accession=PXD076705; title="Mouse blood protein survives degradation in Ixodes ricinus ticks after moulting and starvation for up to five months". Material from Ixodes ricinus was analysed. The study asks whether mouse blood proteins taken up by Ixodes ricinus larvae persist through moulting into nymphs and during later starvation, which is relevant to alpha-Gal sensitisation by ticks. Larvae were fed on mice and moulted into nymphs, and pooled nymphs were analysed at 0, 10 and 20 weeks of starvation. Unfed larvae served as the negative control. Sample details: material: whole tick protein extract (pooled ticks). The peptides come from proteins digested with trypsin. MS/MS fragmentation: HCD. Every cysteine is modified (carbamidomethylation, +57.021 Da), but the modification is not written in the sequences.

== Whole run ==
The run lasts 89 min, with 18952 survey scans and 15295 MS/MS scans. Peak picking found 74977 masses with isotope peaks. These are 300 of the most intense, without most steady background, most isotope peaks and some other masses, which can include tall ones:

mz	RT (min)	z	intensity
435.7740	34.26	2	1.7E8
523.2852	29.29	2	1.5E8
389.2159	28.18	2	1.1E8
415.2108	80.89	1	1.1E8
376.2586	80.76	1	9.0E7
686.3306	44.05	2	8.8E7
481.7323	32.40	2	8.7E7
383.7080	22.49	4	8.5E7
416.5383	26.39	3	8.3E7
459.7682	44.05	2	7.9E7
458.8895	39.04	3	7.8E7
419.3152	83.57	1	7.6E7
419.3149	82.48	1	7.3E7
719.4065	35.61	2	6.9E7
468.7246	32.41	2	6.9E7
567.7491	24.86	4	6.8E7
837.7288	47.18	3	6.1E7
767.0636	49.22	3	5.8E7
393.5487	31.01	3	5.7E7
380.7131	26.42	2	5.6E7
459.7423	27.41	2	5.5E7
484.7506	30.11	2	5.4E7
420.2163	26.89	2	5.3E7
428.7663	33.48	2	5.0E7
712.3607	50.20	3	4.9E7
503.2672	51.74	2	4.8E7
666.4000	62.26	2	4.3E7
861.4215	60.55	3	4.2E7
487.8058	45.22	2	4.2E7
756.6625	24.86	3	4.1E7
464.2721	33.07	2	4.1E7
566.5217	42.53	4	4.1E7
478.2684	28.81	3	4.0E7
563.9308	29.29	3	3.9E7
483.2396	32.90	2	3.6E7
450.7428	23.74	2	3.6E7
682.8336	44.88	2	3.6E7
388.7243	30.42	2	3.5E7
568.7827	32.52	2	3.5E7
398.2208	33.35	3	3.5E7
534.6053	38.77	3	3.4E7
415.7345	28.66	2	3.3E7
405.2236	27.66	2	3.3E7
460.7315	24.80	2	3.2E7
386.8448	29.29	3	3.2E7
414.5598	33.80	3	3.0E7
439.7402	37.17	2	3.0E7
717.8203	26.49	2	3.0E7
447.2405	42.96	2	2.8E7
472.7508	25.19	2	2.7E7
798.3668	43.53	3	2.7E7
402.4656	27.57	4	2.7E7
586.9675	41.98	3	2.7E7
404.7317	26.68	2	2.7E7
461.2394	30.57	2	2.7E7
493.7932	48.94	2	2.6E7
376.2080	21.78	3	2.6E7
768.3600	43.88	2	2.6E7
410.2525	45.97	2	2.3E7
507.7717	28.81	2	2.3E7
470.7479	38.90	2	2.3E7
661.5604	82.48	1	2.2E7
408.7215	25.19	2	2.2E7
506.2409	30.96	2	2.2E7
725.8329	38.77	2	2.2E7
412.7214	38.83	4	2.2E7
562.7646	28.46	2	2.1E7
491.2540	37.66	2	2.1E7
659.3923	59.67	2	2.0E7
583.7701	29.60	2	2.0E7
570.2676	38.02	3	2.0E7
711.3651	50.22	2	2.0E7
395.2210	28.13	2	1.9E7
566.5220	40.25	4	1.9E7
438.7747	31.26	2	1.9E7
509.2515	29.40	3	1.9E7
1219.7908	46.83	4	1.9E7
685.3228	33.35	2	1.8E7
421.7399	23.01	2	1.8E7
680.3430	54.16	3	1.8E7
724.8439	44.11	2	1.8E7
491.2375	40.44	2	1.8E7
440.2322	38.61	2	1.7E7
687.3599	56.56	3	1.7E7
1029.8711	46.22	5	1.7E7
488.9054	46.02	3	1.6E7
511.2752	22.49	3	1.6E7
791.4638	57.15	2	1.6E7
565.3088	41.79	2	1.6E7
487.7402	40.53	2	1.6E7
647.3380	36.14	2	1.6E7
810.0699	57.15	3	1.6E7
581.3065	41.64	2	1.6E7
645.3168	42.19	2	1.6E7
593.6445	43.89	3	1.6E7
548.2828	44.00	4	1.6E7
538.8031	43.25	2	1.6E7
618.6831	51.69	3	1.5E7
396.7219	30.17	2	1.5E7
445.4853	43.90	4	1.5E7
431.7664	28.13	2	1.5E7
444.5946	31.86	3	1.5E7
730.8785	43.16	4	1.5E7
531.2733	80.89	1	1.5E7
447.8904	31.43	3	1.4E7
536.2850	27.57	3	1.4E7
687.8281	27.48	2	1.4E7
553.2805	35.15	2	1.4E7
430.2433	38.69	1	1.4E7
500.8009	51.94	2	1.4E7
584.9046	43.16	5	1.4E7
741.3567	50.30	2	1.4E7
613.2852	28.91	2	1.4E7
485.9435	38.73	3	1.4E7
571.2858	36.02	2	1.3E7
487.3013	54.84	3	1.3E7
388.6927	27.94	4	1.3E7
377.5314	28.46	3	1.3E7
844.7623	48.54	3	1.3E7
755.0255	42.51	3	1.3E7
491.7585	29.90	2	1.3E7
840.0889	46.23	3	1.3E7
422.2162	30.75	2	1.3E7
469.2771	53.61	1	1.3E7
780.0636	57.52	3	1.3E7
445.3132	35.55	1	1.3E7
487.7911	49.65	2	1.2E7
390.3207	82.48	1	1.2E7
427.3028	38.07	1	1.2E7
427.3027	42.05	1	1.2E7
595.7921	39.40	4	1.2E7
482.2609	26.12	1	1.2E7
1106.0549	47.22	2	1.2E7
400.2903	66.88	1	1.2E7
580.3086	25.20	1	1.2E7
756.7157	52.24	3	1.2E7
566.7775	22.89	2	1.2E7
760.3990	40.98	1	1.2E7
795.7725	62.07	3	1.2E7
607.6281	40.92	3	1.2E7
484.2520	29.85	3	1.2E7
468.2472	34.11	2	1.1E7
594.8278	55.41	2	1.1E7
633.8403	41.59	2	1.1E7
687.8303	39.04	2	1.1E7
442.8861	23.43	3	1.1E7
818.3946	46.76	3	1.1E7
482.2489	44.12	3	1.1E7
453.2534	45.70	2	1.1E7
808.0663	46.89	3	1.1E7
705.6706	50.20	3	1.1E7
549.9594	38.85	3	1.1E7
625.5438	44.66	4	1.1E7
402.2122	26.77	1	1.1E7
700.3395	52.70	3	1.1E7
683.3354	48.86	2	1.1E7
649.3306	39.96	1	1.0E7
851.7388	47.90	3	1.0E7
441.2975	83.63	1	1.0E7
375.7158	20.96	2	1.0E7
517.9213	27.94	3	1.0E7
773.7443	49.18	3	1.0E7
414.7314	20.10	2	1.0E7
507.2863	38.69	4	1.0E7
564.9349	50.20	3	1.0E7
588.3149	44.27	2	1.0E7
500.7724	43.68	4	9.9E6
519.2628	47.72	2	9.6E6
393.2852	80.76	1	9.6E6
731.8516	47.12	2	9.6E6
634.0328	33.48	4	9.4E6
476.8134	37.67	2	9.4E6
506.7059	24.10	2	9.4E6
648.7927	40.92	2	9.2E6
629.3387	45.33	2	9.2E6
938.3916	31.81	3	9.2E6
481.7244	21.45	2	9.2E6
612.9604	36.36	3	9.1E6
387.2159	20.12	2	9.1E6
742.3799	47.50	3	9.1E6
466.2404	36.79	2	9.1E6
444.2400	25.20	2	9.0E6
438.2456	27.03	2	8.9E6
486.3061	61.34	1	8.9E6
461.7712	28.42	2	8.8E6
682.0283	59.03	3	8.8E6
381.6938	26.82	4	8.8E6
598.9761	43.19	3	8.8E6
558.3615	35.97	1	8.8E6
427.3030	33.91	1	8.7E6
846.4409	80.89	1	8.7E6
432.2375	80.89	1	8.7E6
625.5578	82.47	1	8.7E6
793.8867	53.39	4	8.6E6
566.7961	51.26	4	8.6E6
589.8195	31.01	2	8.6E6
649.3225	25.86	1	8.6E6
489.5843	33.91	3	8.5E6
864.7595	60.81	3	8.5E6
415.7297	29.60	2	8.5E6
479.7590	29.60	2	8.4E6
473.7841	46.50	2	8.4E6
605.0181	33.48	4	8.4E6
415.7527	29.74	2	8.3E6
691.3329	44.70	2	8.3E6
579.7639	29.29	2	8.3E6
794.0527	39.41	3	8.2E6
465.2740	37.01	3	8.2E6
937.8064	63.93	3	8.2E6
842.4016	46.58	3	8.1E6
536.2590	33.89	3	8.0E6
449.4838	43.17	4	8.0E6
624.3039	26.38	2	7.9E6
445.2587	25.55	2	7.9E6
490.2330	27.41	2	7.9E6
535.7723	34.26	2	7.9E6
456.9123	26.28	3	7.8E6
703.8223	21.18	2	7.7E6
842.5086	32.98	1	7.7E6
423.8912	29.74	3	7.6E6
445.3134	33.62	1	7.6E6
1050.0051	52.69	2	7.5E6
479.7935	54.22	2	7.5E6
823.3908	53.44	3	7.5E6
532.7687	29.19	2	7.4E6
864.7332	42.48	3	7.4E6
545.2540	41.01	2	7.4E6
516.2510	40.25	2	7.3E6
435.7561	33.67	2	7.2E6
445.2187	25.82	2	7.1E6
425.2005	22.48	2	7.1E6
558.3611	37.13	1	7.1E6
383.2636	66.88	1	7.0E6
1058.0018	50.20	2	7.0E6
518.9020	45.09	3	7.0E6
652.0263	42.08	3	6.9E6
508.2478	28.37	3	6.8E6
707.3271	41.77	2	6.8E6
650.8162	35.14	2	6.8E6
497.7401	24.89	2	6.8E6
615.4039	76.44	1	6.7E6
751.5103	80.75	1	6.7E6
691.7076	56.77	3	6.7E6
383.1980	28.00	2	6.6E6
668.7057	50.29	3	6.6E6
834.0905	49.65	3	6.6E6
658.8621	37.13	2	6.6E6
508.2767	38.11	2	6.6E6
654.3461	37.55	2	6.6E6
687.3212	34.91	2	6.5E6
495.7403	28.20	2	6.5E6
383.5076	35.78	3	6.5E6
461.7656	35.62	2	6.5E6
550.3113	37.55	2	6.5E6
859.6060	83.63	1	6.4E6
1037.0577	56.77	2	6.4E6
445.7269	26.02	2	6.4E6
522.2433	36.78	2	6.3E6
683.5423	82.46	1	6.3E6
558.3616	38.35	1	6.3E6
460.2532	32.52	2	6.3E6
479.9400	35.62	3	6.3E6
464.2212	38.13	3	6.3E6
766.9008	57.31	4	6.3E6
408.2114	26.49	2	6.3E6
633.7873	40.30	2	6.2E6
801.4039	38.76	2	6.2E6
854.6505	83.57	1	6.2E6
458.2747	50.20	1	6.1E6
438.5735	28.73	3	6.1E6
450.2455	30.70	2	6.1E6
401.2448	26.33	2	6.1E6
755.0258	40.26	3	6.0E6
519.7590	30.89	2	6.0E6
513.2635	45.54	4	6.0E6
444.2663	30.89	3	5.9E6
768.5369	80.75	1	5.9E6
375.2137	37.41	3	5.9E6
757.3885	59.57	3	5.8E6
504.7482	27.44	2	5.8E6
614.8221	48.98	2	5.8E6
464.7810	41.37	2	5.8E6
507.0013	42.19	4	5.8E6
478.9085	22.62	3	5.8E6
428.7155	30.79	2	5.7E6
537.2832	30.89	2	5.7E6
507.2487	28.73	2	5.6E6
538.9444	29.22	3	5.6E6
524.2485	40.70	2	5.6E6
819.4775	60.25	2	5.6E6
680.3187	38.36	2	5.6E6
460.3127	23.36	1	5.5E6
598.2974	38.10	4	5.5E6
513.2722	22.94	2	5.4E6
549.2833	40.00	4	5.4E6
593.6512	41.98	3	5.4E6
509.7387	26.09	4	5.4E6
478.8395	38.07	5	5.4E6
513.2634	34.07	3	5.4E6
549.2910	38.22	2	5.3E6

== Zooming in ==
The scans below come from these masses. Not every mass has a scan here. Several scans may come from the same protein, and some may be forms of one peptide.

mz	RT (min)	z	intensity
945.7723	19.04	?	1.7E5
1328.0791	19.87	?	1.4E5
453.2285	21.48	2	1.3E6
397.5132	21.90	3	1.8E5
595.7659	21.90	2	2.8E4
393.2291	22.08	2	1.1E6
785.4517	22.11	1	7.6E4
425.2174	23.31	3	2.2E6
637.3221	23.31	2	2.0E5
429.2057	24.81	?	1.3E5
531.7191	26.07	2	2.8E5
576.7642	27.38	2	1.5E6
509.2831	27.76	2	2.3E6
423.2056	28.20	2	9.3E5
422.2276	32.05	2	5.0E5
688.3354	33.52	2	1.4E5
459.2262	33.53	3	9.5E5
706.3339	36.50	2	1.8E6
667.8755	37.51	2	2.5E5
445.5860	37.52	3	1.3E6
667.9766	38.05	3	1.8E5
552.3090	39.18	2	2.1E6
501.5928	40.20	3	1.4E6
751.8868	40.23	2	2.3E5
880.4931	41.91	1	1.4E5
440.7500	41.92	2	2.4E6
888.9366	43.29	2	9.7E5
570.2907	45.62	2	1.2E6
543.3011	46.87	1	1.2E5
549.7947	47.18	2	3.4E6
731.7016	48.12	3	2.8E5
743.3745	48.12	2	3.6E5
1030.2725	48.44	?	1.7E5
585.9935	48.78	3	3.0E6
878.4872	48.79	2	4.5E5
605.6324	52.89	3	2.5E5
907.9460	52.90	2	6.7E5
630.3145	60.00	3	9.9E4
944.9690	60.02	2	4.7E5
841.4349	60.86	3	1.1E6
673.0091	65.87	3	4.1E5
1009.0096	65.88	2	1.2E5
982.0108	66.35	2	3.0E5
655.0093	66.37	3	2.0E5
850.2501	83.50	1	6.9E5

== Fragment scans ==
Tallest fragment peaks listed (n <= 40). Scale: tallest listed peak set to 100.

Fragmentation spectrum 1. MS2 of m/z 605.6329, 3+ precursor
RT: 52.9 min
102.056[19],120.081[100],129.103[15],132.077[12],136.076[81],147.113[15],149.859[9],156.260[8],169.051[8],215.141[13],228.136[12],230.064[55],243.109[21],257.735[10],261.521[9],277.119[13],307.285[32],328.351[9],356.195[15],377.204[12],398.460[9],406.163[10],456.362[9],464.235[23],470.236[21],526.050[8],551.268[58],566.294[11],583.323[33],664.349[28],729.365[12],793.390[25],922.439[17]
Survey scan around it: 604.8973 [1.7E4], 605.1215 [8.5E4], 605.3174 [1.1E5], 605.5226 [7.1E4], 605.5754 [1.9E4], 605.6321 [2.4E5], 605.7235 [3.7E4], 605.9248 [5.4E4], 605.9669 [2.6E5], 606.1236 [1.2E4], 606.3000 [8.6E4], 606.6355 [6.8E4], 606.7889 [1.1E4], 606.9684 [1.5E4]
What it could be:
  NQLNLYFEEISSTEK	99%
From: TEP1-F (B8R3M2)
Marked peaks: 102.056: imm. E | 120.081: imm. F | 129.103: y(1)-H2O | 136.076: imm. Y | 147.113: y(1) | 228.136: internal-LN | 243.109: b(2) | 277.119: internal-FE | 356.195: b(3) | 377.204: y(3) | 406.163: internal-FEE | 464.235: y(4) | 470.236: b(4) | 551.268: y(5) | 566.294: b(5)-NH3 | 583.323: b(5) | 664.349: y(6) | 729.365: b(6)-NH3 | 793.390: y(7) | 922.439: y(8)

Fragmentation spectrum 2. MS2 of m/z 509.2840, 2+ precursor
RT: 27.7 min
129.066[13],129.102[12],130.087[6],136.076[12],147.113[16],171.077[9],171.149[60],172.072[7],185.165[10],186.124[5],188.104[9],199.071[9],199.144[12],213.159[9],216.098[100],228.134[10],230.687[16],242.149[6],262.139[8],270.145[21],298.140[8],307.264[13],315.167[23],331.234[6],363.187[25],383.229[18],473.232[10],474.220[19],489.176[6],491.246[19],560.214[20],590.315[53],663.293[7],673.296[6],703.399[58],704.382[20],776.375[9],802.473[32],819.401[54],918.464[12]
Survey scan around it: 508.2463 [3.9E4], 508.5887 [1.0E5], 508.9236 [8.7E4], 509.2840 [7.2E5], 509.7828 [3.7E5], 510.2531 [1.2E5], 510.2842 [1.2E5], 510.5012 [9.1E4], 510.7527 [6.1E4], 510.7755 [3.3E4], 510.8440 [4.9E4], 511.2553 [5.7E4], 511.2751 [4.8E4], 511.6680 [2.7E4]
What it could be:
  TNVLVQTDK	99%
From: TEP1-F (B8R3M2)
Marked peaks: 129.102: y(1)-H2O | 130.087: y(1)-NH3 | 147.113: y(1) | 185.165: internal-VL-CO | 188.104: a(2) | 199.071: b(2)-NH3 | 213.159: internal-VL | 216.098: b(2) | 228.134: internal-VQ | 262.139: y(2) | 298.140: b(3)-NH3 | 315.167: b(3) | 363.187: y(3) | 473.232: y(4)-H2O | 474.220: y(4)-NH3 | 491.246: y(4) | 590.315: y(5) | 703.399: y(6) | 802.473: y(7)

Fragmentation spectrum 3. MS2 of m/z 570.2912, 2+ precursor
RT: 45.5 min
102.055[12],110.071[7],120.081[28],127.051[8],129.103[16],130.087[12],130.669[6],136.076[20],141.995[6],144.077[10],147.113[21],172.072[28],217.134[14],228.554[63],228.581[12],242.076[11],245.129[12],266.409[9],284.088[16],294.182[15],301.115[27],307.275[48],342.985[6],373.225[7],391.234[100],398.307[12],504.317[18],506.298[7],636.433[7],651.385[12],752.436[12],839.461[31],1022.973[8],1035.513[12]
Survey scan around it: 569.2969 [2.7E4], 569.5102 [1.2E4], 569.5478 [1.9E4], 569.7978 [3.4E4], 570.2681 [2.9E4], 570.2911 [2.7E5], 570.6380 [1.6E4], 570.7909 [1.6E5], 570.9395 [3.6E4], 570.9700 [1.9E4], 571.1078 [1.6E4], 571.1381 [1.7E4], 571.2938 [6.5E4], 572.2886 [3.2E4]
What it could be:
  NGESTFLPFK	99%
From: TEP1-F (B8R3M2)
Marked peaks: 102.055: imm. E | 120.081: imm. F | 129.103: y(1)-H2O | 130.087: y(1)-NH3 | 144.077: a(2) | 147.113: y(1) | 172.072: b(2) | 217.134: internal-PF-CO | 245.129: internal-PF | 284.088: b(3)-NH3 | 294.182: y(2) | 301.115: b(3) | 373.225: y(3)-H2O | 391.234: y(3) | 504.317: y(4) | 651.385: y(5) | 752.436: y(6) | 839.461: y(7)

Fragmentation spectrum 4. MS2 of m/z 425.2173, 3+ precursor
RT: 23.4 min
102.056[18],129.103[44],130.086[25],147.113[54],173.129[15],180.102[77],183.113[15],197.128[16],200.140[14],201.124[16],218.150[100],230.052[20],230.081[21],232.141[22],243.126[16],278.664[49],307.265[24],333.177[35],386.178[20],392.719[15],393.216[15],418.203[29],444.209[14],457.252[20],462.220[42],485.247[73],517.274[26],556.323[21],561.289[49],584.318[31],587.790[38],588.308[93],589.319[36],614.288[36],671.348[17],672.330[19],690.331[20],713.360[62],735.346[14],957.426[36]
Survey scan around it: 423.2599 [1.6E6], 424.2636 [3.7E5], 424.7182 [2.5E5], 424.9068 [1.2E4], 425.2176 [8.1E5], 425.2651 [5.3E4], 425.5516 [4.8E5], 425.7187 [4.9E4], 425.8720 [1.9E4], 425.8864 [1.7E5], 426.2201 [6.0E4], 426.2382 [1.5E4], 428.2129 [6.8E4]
What it could be:
  VNRDVEVEDAK	99%
From: TEP1-F (B8R3M2)
Marked peaks: 102.056: imm. E | 129.103: y(1)-H2O | 130.086: y(1)-NH3 | 147.113: y(1) | 200.140: y(2)-H2O | 201.124: y(2)-NH3 | 218.150: y(2) | 243.126: b(4)++ | 333.177: y(3) | 386.178: internal-NRD | 444.209: y(4)-H2O | 457.252: a(4) | 462.220: y(4) | 485.247: b(4) | 556.323: a(5) | 561.289: y(5) | 584.318: b(5) | 587.790: y(10)++ | 690.331: y(6) | 713.360: b(6)

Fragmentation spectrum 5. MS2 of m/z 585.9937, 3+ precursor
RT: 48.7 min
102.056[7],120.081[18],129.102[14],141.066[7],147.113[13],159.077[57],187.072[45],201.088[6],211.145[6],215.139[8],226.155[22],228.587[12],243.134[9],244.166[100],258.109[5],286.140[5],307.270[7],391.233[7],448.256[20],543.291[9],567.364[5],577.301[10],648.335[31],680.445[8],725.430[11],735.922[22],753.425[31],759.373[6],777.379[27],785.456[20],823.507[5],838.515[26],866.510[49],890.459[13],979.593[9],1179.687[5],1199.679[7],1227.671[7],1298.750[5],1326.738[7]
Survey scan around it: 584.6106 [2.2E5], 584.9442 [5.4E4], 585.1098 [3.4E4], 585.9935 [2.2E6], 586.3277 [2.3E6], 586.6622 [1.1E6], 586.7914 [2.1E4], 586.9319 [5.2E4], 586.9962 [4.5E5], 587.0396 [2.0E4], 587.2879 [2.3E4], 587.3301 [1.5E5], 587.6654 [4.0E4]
What it could be:
  DAVTRPLIIEAEGFPK	99%
From: TEP1-F (B8R3M2)
Marked peaks: 102.056: imm. E | 120.081: imm. F | 129.102: y(1)-H2O | 147.113: y(1) | 159.077: a(2) | 187.072: b(2) | 201.088: internal-EA | 211.145: internal-PL | 215.139: internal-IE-CO | 226.155: y(2)-H2O | 243.134: internal-IE | 244.166: y(2) | 258.109: internal-AEG | 286.140: b(3) | 391.233: y(3) | 448.256: y(4) | 543.291: b(5) | 577.301: y(5) | 648.335: y(6) | 725.430: a(7) | 735.922: y(13)++ | 753.425: b(7) | 759.373: y(7)-H2O | 777.379: y(7) | 785.456: y(14)++ | 838.515: a(8) | 866.510: b(8) | 890.459: y(8) | 979.593: b(9)

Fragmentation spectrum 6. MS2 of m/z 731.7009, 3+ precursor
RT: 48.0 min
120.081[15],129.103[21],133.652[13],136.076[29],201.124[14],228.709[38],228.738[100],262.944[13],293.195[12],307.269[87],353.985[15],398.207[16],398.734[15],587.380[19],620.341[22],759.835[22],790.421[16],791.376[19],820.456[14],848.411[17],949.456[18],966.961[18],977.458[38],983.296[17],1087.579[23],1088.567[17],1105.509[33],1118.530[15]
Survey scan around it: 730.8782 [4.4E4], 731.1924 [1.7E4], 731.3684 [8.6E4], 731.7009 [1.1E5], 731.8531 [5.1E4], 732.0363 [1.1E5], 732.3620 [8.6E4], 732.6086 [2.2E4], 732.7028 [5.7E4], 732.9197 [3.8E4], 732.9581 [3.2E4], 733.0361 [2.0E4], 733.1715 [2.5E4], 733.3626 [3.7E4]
What it could be:
  VCLRFDGEQPSNMAVVELK as its M+1 isotope	90%
From: TEP1-F (B8R3M2)
Marked peaks: 120.081: imm. F | 129.103: y(1)-H2O | 587.380: y(5) | 791.376: b(6) | 848.411: b(7) | 949.456: a(8) | 966.961: b(17)++ | 977.458: b(8) | 1087.579: y(10) | 1105.509: b(9)

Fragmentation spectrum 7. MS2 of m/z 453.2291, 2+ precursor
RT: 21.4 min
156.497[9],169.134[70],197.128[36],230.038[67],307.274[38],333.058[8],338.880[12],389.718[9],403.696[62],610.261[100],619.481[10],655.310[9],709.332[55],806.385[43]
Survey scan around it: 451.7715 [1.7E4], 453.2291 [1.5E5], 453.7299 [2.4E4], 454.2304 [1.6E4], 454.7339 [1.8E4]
What it could be:
  VPVSCTSR	90%
From: TEP1-F (B8R3M2)
Marked peaks: 169.134: a(2) | 197.128: b(2) | 403.696: y(7)++ | 610.261: y(5) | 709.332: y(6) | 806.385: y(7)

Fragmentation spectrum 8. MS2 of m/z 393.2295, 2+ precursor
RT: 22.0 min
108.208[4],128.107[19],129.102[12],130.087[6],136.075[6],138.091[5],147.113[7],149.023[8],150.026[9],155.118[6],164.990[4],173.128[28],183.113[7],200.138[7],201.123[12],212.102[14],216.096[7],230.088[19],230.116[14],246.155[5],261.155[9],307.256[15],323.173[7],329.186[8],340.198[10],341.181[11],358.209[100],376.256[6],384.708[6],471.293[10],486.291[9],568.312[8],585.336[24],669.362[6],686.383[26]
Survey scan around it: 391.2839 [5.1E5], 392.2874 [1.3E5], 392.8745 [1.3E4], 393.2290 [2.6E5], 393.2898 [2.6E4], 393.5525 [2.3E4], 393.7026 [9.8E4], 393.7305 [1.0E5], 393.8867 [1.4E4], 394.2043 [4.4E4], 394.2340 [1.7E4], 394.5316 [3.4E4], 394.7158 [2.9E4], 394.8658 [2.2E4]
What it could be:
  VTNLPNK	99%
From: TEP1-F (B8R3M2)
Marked peaks: 129.102: y(1)-H2O | 130.087: y(1)-NH3 | 147.113: y(1) | 173.128: a(2) | 183.113: b(2)-H2O | 201.123: b(2) | 212.102: internal-PN | 216.096: internal-TN | 261.155: y(2) | 340.198: y(3)-H2O | 341.181: y(3)-NH3 | 358.209: y(3) | 471.293: y(4) | 568.312: y(5)-NH3 | 585.336: y(5) | 669.362: y(6)-NH3 | 686.383: y(6)

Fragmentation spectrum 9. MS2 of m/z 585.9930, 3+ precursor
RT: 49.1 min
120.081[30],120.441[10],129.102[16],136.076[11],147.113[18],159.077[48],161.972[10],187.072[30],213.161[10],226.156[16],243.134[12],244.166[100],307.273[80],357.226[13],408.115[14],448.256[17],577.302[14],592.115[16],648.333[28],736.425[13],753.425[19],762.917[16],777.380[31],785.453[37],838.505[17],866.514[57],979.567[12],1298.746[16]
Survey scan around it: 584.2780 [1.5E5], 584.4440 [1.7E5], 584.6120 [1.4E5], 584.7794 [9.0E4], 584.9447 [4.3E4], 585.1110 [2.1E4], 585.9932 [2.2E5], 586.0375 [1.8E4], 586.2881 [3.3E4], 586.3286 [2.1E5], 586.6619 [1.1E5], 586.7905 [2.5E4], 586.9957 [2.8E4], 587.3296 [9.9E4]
Same precursor as scan 5 and at about the same time. Recurring here: scan 5's b(8), y(1), y(2), y(4), y(5), y(6), y(7) and y(14)++.
What it could be:
  DAVTRPLIIEAEGFPK	99%
From: TEP1-F (B8R3M2)
Marked peaks: 120.081: imm. F | 129.102: y(1)-H2O | 147.113: y(1) | 159.077: a(2) | 187.072: b(2) | 226.156: y(2)-H2O | 243.134: internal-IE | 244.166: y(2) | 357.226: internal-VTR | 448.256: y(4) | 577.302: y(5) | 648.333: y(6) | 753.425: b(7) | 777.380: y(7) | 785.453: y(14)++ | 866.514: b(8)

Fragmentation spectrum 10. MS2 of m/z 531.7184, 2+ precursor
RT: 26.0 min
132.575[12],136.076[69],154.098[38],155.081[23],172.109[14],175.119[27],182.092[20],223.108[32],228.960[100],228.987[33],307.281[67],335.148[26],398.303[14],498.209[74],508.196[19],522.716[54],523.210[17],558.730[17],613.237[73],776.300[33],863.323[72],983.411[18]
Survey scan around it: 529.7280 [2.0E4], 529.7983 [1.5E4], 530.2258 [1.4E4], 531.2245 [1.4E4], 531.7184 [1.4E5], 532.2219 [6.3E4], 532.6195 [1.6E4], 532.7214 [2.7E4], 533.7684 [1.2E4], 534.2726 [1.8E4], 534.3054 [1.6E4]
What it could be:
  QASYDYCR	99%
From: TEP1-F (B8R3M2)
Marked peaks: 136.076: imm. Y | 172.109: a(2) | 175.119: y(1) | 182.092: b(2)-H2O | 335.148: y(2) | 498.209: y(3) | 522.716: precursor-H2O++ | 523.210: precursor-NH3++ | 613.237: y(4) | 776.300: y(5) | 863.323: y(6)

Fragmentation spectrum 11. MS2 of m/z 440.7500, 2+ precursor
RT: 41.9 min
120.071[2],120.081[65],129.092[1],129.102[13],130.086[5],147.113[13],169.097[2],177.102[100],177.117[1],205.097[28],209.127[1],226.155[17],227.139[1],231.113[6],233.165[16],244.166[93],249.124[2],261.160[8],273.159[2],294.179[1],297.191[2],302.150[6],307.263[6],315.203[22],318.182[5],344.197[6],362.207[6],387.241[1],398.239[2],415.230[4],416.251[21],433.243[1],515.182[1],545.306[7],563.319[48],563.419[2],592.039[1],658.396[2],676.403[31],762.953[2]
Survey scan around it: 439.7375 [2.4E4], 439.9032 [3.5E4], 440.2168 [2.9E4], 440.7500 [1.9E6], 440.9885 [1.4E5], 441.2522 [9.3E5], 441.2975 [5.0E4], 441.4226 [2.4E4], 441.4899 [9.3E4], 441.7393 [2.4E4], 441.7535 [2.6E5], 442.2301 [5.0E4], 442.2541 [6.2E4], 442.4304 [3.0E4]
What it could be:
  GFIFTAPK	99%
From: TEP1-F (B8R3M2)
Marked peaks: 120.081: imm. F | 129.102: y(1)-H2O | 130.086: y(1)-NH3 | 147.113: y(1) | 169.097: internal-AP | 177.102: a(2) | 205.097: b(2) | 226.155: y(2)-H2O | 227.139: y(2)-NH3 | 231.113: internal-FT-H2O | 233.165: internal-FI-CO | 244.166: y(2) | 249.124: internal-FT | 261.160: internal-FI | 273.159: y(5)-H2O++ | 297.191: y(3)-H2O | 315.203: y(3) | 318.182: b(3) | 344.197: internal-IFT-H2O | 362.207: internal-IFT | 398.239: y(4)-H2O | 416.251: y(4) | 433.243: internal-IFTA | 545.306: y(5)-H2O | 563.319: y(5) | 658.396: y(6)-H2O | 676.403: y(6)

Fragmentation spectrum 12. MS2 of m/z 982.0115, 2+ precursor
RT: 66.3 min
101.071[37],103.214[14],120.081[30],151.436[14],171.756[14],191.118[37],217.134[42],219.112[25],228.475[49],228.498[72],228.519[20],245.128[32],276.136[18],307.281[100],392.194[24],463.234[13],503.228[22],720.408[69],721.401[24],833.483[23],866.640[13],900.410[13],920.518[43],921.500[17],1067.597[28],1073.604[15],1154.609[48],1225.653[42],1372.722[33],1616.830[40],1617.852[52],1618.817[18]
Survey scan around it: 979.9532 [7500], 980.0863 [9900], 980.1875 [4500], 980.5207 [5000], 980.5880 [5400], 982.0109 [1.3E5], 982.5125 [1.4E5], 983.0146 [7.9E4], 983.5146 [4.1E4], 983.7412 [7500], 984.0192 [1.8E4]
What it could be:
  AFQPFFASFSLPYSVVR	99%
From: TEP1-F (B8R3M2)
Marked peaks: 101.071: imm. Q | 120.081: imm. F | 191.118: a(2) | 217.134: internal-PF-CO | 219.112: b(2) | 245.128: internal-PF | 276.136: internal-FQ | 392.194: internal-PFF | 463.234: internal-PFFA | 720.408: y(6) | 833.483: y(7) | 920.518: y(8) | 1067.597: y(9) | 1154.609: y(10) | 1225.653: y(11) | 1372.722: y(12) | 1616.830: y(14)

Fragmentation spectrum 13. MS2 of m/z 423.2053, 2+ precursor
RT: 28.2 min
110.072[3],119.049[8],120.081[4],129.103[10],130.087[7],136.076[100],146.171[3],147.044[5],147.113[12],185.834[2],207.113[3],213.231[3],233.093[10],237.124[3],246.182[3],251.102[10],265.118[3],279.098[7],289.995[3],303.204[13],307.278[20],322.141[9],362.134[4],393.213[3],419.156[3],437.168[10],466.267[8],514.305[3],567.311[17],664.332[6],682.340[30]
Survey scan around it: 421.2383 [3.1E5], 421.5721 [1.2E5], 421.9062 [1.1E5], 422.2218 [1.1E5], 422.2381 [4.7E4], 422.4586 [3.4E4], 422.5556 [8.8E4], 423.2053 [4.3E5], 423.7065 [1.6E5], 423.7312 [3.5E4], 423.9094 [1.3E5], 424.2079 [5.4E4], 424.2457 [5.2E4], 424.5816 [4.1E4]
What it could be:
  YDTYGVK	99%
From: TEP1-F (B8R3M2)
Marked peaks: 129.103: y(1)-H2O | 130.087: y(1)-NH3 | 136.076: imm. Y | 147.113: y(1) | 237.124: internal-TY-CO | 246.182: y(2) | 251.102: a(2) | 265.118: internal-TY | 279.098: b(2) | 303.204: y(3) | 322.141: internal-TYG | 362.134: b(3)-H2O | 437.168: internal-DTYG | 466.267: y(4) | 567.311: y(5) | 664.332: y(6)-H2O | 682.340: y(6)

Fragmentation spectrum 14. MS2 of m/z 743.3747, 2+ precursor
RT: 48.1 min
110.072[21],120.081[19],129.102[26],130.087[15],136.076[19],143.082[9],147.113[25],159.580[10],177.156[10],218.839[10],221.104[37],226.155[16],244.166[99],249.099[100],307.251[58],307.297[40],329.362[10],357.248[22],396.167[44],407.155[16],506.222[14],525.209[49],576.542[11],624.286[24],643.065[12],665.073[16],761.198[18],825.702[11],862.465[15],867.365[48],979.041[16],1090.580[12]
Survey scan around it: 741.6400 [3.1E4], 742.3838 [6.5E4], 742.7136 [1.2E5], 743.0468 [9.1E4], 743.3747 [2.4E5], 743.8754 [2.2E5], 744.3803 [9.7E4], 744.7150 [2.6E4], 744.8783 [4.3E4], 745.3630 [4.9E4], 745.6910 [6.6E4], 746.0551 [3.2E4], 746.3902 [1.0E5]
What it could be:
  [-17.0265]-QHFEVNEYVLPK	99%
From: TEP1-F (B8R3M2)
Marked peaks: 110.072: imm. H | 120.081: imm. F | 129.102: y(1)-H2O | 130.087: y(1)-NH3 | 136.076: imm. Y | 147.113: y(1) | 221.104: a(2) | 226.155: y(2)-H2O | 244.166: y(2) | 249.099: b(2) | 357.248: y(3) | 396.167: b(3) | 407.155: internal-NEY | 506.222: internal-VNEY | 525.209: b(4) | 862.465: y(7) | 867.365: b(7) | 1090.580: y(9)

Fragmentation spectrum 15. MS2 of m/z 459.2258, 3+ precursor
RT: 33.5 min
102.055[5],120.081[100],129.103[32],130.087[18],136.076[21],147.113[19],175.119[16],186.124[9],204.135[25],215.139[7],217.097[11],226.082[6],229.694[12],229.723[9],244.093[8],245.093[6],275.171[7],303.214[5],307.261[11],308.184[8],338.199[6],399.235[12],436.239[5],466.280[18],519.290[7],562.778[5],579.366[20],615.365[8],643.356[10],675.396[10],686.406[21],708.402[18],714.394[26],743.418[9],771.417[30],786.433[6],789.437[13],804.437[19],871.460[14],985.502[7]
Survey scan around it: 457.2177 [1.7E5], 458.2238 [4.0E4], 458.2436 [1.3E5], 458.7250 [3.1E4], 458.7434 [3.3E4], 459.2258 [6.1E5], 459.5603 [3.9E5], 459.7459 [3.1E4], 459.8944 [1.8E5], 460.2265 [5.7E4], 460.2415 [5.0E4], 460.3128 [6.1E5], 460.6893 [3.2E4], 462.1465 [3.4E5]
What it could be:
  FNENYEIYKR	99%
From: TEP1-F (B8R3M2)
Marked peaks: 102.055: imm. E | 120.081: imm. F | 136.076: imm. Y | 175.119: y(1) | 245.093: b(2)-NH3 | 303.214: y(2) | 436.239: y(6)++ | 466.280: y(3) | 579.366: y(4) | 708.402: y(5) | 871.460: y(6) | 985.502: y(7)

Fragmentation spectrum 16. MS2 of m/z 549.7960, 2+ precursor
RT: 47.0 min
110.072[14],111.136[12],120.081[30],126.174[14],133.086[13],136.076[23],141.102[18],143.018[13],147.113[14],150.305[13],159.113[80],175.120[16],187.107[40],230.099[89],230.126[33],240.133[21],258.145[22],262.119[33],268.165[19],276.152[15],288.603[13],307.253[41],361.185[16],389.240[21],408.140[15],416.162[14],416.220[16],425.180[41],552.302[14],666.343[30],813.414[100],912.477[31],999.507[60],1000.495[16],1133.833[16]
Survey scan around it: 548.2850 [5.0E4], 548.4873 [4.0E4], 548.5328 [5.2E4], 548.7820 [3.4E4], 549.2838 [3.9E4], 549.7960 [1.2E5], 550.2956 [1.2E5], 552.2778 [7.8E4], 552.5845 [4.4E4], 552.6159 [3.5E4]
What it could be:
  VSVFNYLEK	99%
From: TEP1-F (B8R3M2)
Marked peaks: 120.081: imm. F | 136.076: imm. Y | 147.113: y(1) | 159.113: a(2) | 187.107: b(2) | 258.145: y(2)-H2O | 262.119: internal-FN | 268.165: b(3)-H2O | 276.152: y(2) | 361.185: internal-VFN | 389.240: y(3) | 425.180: internal-FNY | 552.302: y(4) | 666.343: y(5) | 813.414: y(6) | 912.477: y(7) | 999.507: y(8)

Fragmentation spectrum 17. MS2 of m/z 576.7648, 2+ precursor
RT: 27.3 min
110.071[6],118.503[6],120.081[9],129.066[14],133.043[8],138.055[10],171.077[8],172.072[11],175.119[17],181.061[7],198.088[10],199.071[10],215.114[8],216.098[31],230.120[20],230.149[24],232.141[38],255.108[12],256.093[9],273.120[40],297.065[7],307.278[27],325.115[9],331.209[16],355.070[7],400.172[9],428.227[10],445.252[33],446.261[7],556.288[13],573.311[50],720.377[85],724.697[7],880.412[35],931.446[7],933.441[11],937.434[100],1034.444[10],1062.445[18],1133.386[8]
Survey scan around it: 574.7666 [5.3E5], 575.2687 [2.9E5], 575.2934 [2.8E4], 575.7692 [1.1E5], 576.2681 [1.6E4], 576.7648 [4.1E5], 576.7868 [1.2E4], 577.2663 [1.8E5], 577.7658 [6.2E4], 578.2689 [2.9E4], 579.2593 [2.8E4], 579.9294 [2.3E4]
What it could be:
  TNGCFQNVGR	99%
From: TEP1-F (B8R3M2)
Marked peaks: 120.081: imm. F | 133.043: imm. C(cam) | 172.072: internal-NG | 175.119: y(1) | 198.088: b(2)-H2O | 199.071: b(2)-NH3 | 215.114: y(2)-NH3 | 216.098: b(2) | 232.141: y(2) | 255.108: b(3)-H2O | 256.093: b(3)-NH3 | 273.120: b(3) | 331.209: y(3) | 428.227: y(4)-NH3 | 445.252: y(4) | 556.288: y(5)-NH3 | 573.311: y(5) | 720.377: y(6) | 880.412: y(7) | 937.434: y(8) | 1034.444: y(9)-NH3

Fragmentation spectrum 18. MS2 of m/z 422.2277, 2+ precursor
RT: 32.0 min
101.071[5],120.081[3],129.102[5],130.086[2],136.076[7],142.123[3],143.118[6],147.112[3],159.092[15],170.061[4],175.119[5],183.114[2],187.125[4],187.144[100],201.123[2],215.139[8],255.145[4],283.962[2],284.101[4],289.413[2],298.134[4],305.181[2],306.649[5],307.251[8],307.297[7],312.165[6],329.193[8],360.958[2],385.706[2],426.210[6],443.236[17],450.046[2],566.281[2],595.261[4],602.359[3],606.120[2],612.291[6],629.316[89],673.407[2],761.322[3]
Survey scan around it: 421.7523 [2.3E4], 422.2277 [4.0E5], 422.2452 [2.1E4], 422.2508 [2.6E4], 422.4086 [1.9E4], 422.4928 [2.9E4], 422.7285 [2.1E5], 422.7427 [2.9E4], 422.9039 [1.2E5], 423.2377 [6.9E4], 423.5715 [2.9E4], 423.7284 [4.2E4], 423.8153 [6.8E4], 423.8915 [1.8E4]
What it could be:
  TIWNGPR	75%
From: TEP1-F (B8R3M2), if the peptide is right
Marked peaks: 159.092: imm. W | 175.119: y(1) | 187.144: a(2) | 215.139: b(2) | 255.145: y(2)-NH3 | 306.649: y(5)-NH3++ | 312.165: y(3)-NH3 | 329.193: y(3) | 426.210: y(4)-NH3 | 443.236: y(4) | 612.291: y(5)-NH3 | 629.316: y(5)

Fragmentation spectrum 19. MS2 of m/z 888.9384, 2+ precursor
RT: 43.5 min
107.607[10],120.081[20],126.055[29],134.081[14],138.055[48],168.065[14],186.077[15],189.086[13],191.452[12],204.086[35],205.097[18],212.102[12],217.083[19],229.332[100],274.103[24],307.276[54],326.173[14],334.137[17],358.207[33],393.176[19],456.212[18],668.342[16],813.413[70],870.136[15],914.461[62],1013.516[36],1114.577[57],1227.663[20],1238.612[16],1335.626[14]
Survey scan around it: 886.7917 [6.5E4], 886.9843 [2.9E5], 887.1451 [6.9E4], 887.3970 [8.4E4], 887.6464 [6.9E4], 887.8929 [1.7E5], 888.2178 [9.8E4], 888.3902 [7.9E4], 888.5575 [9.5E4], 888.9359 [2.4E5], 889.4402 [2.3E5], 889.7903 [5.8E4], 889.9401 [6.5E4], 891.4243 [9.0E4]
What it could be:
  SEGFELTVTPTQEPNK	99%
From: TEP1-F (B8R3M2)
Marked peaks: 120.081: imm. F | 189.086: a(2) | 205.097: internal-GF | 212.102: internal-PN | 217.083: b(2) | 274.103: b(3) | 358.207: y(3) | 456.212: internal-PTQE | 813.413: y(7) | 914.461: y(8) | 1114.577: y(10) | 1227.663: y(11)

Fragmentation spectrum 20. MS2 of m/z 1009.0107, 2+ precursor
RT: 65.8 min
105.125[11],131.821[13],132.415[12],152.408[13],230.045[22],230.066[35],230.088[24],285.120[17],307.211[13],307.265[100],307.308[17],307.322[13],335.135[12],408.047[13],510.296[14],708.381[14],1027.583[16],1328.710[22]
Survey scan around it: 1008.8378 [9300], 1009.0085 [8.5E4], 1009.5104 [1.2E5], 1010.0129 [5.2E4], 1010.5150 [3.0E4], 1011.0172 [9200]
What it could be:
  GSSASADIETAAYAVLTYVK	60%
From: TEP1-F (B8R3M2), if the peptide is right
Marked peaks: 285.120: b(4)-H2O | 510.296: y(4) | 1027.583: y(9) | 1328.710: y(12)

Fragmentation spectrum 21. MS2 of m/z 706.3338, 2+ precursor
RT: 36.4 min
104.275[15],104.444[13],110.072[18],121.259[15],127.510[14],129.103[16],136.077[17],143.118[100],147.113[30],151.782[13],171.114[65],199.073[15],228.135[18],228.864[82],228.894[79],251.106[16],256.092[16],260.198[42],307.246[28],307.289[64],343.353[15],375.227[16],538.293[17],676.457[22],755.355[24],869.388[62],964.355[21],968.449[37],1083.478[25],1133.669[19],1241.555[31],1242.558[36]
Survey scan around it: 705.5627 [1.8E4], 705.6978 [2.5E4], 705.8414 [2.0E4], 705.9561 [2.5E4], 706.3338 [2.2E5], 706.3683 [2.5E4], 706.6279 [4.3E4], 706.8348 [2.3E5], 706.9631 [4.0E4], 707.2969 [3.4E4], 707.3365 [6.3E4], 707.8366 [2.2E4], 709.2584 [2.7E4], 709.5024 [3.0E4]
What it could be:
  VAGTDVDESYDLK	99%
From: TEP1-F (B8R3M2)
Marked peaks: 129.103: y(1)-H2O | 136.077: imm. Y | 143.118: a(2) | 147.113: y(1) | 171.114: b(2) | 228.135: b(3) | 251.106: internal-SY | 260.198: y(2) | 375.227: y(3) | 538.293: y(4) | 869.388: y(7) | 968.449: y(8) | 1083.478: y(9) | 1241.555: y(11) | 1242.558: y(11) 13C

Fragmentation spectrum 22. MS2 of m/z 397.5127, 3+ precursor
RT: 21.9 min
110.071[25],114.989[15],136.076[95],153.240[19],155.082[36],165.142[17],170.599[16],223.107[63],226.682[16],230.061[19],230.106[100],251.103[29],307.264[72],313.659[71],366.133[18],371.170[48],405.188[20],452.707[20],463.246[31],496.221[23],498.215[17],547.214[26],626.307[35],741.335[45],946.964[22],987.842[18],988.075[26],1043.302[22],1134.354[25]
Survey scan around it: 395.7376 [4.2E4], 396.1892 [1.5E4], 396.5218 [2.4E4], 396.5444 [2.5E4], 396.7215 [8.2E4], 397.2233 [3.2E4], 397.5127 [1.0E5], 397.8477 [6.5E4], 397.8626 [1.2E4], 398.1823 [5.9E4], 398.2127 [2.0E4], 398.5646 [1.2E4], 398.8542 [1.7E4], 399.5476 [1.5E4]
Relative to scan 10, this peptide measures about 128.09 Da heavier. Moved by the same mass: scan 10's y(2) to 463.246 (y(3) here), y(3) to 626.307 (y(4) here), y(4) to 741.335 (y(5) here).
What it could be:
  QASYDYCRK	99%
From: TEP1-F (B8R3M2)
Marked peaks: 136.076: imm. Y | 313.659: y(4)++ | 366.133: internal-SYD | 371.170: y(5)++ | 452.707: y(6)++ | 463.246: y(3) | 496.221: y(7)++ | 547.214: b(5)-H2O | 626.307: y(4) | 741.335: y(5)

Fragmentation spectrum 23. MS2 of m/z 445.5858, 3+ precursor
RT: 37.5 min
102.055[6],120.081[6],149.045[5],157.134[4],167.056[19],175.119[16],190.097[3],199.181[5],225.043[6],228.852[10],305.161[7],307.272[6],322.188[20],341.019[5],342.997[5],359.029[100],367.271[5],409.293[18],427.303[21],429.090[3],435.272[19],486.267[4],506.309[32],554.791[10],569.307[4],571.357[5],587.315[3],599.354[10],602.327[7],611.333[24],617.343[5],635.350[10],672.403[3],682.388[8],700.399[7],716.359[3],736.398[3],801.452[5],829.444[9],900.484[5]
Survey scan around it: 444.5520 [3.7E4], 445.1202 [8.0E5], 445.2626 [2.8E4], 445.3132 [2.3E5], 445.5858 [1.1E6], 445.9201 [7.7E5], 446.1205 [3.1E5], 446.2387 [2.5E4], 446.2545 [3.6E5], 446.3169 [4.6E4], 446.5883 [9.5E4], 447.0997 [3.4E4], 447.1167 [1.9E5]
What it could be:
  ILRSETEALFR	99%
From: TEP1-F (B8R3M2)
Marked peaks: 102.055: imm. E | 120.081: imm. F | 175.119: y(1) | 199.181: a(2) | 305.161: y(2)-NH3 | 322.188: y(2) | 435.272: y(3) | 486.267: internal-LRSE | 506.309: y(4) | 554.791: y(9)++ | 571.357: a(5) | 599.354: b(5) | 602.327: y(10)-H2O++ | 611.333: y(10)++ | 617.343: y(5)-H2O | 635.350: y(5) | 672.403: a(6) | 682.388: b(6)-H2O | 700.399: b(6) | 736.398: y(6) | 801.452: a(7) | 829.444: b(7) | 900.484: b(8)

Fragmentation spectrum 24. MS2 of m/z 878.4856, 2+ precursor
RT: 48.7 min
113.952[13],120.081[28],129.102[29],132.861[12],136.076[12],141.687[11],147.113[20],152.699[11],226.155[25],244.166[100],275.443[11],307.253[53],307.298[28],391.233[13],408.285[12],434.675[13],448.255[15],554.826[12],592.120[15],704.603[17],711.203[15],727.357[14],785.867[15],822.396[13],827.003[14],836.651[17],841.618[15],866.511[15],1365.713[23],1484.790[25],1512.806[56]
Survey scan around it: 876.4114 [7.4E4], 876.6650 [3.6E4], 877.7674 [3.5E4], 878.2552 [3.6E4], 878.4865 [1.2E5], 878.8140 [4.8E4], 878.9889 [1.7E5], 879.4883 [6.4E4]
The same neutral mass as scan 9, at another charge and at about the same time. Shared peaks include scan 9's b(8), y(1), y(2) and y(4).
What it could be:
  DAVTRPLIIEAEGFPK	90%
From: TEP1-F (B8R3M2)
Marked peaks: 120.081: imm. F | 129.102: y(1)-H2O | 147.113: y(1) | 226.155: y(2)-H2O | 244.166: y(2) | 391.233: y(3) | 448.255: y(4) | 554.826: b(10)++ | 866.511: b(8) | 1512.806: b(14)

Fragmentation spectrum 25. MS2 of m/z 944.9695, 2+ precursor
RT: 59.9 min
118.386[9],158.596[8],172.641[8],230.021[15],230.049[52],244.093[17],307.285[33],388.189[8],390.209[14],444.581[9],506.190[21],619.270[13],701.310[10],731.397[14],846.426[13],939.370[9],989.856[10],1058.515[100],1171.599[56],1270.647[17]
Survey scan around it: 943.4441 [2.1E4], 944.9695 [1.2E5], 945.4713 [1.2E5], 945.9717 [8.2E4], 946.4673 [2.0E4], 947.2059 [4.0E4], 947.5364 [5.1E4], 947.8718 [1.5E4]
What it could be:
  NEFDLVLPDDLVEGSAR	99%
From: TEP1-F (B8R3M2)
Marked peaks: 244.093: b(2) | 390.209: y(4) | 506.190: b(4) | 619.270: b(5) | 701.310: b(6)-NH3 | 731.397: y(7) | 846.426: y(8) | 1058.515: y(10) | 1171.599: y(11) | 1270.647: y(12)

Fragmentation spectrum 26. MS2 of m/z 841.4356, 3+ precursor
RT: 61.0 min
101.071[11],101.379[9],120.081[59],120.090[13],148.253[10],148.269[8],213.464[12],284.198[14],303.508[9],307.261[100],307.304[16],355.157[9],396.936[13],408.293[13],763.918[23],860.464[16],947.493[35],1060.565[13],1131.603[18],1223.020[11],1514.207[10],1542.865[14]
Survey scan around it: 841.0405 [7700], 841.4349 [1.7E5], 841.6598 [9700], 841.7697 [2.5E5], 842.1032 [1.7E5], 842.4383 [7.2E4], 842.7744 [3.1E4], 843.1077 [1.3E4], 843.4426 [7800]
What it could be:
  GGFSSTQDTVLGLQALSAFATHVSK	60%
From: TEP1-F (B8R3M2), if the peptide is right
Marked peaks: 101.071: imm. Q | 120.081: imm. F | 284.198: internal-LGL | 860.464: y(8) | 947.493: y(9) | 1060.565: y(10) | 1131.603: y(11) | 1542.865: y(15)

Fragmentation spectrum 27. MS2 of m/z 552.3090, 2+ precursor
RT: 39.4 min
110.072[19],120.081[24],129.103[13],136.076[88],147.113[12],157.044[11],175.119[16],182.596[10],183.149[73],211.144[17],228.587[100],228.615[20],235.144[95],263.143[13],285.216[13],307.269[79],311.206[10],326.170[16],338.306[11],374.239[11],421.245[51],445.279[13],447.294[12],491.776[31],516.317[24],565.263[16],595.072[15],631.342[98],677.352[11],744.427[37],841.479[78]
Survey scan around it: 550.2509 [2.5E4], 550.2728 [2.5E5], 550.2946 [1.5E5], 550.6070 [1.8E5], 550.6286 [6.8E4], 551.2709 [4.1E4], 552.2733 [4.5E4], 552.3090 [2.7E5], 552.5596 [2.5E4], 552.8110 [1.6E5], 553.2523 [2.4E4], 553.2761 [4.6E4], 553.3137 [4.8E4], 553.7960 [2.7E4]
What it could be:
  YVPIDAANLK	99%
From: TEP1-F (B8R3M2)
Marked peaks: 129.103: y(1)-H2O | 136.076: imm. Y | 147.113: y(1) | 183.149: internal-PI-CO | 211.144: internal-PI | 235.144: a(2) | 263.143: b(2) | 326.170: internal-PID | 374.239: y(3) | 421.245: y(8)++ | 445.279: y(4) | 516.317: y(5) | 631.342: y(6) | 744.427: y(7) | 841.479: y(8)

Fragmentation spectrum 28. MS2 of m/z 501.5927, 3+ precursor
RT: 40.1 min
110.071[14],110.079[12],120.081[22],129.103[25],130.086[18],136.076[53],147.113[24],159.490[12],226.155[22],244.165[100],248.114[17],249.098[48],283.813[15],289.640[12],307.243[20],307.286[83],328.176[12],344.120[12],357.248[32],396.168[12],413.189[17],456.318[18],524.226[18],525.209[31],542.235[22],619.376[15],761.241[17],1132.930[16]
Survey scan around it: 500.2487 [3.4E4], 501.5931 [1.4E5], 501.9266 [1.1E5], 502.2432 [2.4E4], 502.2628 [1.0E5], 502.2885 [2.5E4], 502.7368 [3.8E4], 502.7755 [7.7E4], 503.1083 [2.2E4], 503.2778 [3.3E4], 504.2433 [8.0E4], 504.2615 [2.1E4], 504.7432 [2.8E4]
Compared with scan 14, the neutral mass is about 17.02 Da heavier. Shared peaks include that scan's y(1), y(2) and y(3). Shifted by that mass: that scan's b(3) to 413.189, b(4) to 542.235.
What it could be:
  QHFEVNEYVLPK	99%
From: TEP1-F (B8R3M2)
Marked peaks: 110.071: imm. H | 120.081: imm. F | 129.103: y(1)-H2O | 130.086: y(1)-NH3 | 136.076: imm. Y | 147.113: y(1) | 226.155: y(2)-H2O | 244.165: y(2) | 248.114: b(2)-H2O | 249.098: b(2)-NH3 | 357.248: y(3) | 396.168: b(3)-NH3 | 413.189: b(3) | 456.318: y(4) | 524.226: b(8)++ | 525.209: b(4)-NH3 | 542.235: b(4) | 619.376: y(5)

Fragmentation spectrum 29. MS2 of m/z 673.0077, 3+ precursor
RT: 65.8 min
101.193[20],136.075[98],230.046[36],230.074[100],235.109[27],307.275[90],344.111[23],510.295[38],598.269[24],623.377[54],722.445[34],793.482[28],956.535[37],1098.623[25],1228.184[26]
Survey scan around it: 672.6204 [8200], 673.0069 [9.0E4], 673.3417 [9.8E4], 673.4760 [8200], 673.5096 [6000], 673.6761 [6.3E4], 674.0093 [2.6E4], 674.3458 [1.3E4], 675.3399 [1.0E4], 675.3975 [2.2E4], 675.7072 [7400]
What it could be:
  GSSASADIETAAYAVLTYVK	90%
From: TEP1-F (B8R3M2)
Marked peaks: 136.075: imm. Y | 235.109: internal-AY | 510.295: y(4) | 623.377: y(5) | 722.445: y(6) | 793.482: y(7) | 956.535: y(8) | 1098.623: y(10)

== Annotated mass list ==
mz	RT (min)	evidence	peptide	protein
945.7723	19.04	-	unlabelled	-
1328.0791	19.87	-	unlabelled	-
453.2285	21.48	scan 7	VPVSCTSR	TEP1-F (B8R3M2)
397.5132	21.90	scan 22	QASYDYCRK	TEP1-F (B8R3M2)
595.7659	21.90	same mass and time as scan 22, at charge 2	QASYDYCRK	TEP1-F (B8R3M2)
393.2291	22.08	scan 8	VTNLPNK	TEP1-F (B8R3M2)
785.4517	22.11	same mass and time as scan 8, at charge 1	VTNLPNK	TEP1-F (B8R3M2)
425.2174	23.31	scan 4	VNRDVEVEDAK	TEP1-F (B8R3M2)
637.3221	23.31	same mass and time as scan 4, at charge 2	VNRDVEVEDAK	TEP1-F (B8R3M2)
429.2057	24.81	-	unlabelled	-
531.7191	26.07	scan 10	QASYDYCR	TEP1-F (B8R3M2)
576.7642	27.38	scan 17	TNGCFQNVGR	TEP1-F (B8R3M2)
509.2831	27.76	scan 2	TNVLVQTDK	TEP1-F (B8R3M2)
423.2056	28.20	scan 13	YDTYGVK	TEP1-F (B8R3M2)
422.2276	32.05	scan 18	TIWNGPR (uncertain)	TEP1-F (B8R3M2), if the peptide is right
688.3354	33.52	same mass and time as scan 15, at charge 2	FNENYEIYKR	TEP1-F (B8R3M2)
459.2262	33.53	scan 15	FNENYEIYKR	TEP1-F (B8R3M2)
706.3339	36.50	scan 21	VAGTDVDESYDLK	TEP1-F (B8R3M2)
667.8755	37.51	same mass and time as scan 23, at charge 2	ILRSETEALFR	TEP1-F (B8R3M2)
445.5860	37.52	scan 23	ILRSETEALFR	TEP1-F (B8R3M2)
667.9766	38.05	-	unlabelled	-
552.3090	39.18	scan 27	YVPIDAANLK	TEP1-F (B8R3M2)
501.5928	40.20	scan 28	QHFEVNEYVLPK	TEP1-F (B8R3M2)
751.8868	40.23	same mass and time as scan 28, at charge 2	QHFEVNEYVLPK	TEP1-F (B8R3M2)
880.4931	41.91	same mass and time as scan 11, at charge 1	GFIFTAPK	TEP1-F (B8R3M2)
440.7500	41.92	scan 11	GFIFTAPK	TEP1-F (B8R3M2)
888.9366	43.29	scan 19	SEGFELTVTPTQEPNK	TEP1-F (B8R3M2)
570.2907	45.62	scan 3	NGESTFLPFK	TEP1-F (B8R3M2)
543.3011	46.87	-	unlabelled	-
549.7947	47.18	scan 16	VSVFNYLEK	TEP1-F (B8R3M2)
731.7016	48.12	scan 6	VCLRFDGEQPSNMAVVELK as its M+1 isotope	TEP1-F (B8R3M2)
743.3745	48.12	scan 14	[-17.0265]-QHFEVNEYVLPK	TEP1-F (B8R3M2)
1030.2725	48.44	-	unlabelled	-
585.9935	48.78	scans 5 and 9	DAVTRPLIIEAEGFPK	TEP1-F (B8R3M2)
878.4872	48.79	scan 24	DAVTRPLIIEAEGFPK	TEP1-F (B8R3M2)
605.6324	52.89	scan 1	NQLNLYFEEISSTEK	TEP1-F (B8R3M2)
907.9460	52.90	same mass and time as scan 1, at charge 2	NQLNLYFEEISSTEK	TEP1-F (B8R3M2)
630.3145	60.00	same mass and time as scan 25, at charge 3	NEFDLVLPDDLVEGSAR	TEP1-F (B8R3M2)
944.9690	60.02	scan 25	NEFDLVLPDDLVEGSAR	TEP1-F (B8R3M2)
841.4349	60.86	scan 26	GGFSSTQDTVLGLQALSAFATHVSK (uncertain)	TEP1-F (B8R3M2), if the peptide is right
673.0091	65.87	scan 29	GSSASADIETAAYAVLTYVK	TEP1-F (B8R3M2)
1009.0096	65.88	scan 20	GSSASADIETAAYAVLTYVK (uncertain)	TEP1-F (B8R3M2), if the peptide is right
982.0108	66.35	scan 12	AFQPFFASFSLPYSVVR	TEP1-F (B8R3M2)
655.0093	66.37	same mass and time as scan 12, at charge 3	AFQPFFASFSLPYSVVR	TEP1-F (B8R3M2)
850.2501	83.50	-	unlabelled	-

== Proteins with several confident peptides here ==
- Scans 1, 2, 3, 4, 5, 6, 7, 8, 9, 10, 11, 12, 13, 14, 15, 16, 17, 19, 21, 22, 23, 24, 25, 27, 28 and 29: 23 peptides of TEP1-F (B8R3M2). These scans cover residues 21-39, 74-83, 118-126, 207-218, 294-303, 434-440, 468-475, 661-669, 832-848, 856-864, 937-952, 972-988, 1096-1105, 1117-1126, 1223-1242, 1300-1312, 1324-1330, 1357-1372, 1380-1398, 1429-1443 and 1449-1459 of its 1486 residues. Scans 18, 20 and 26 may belong here too.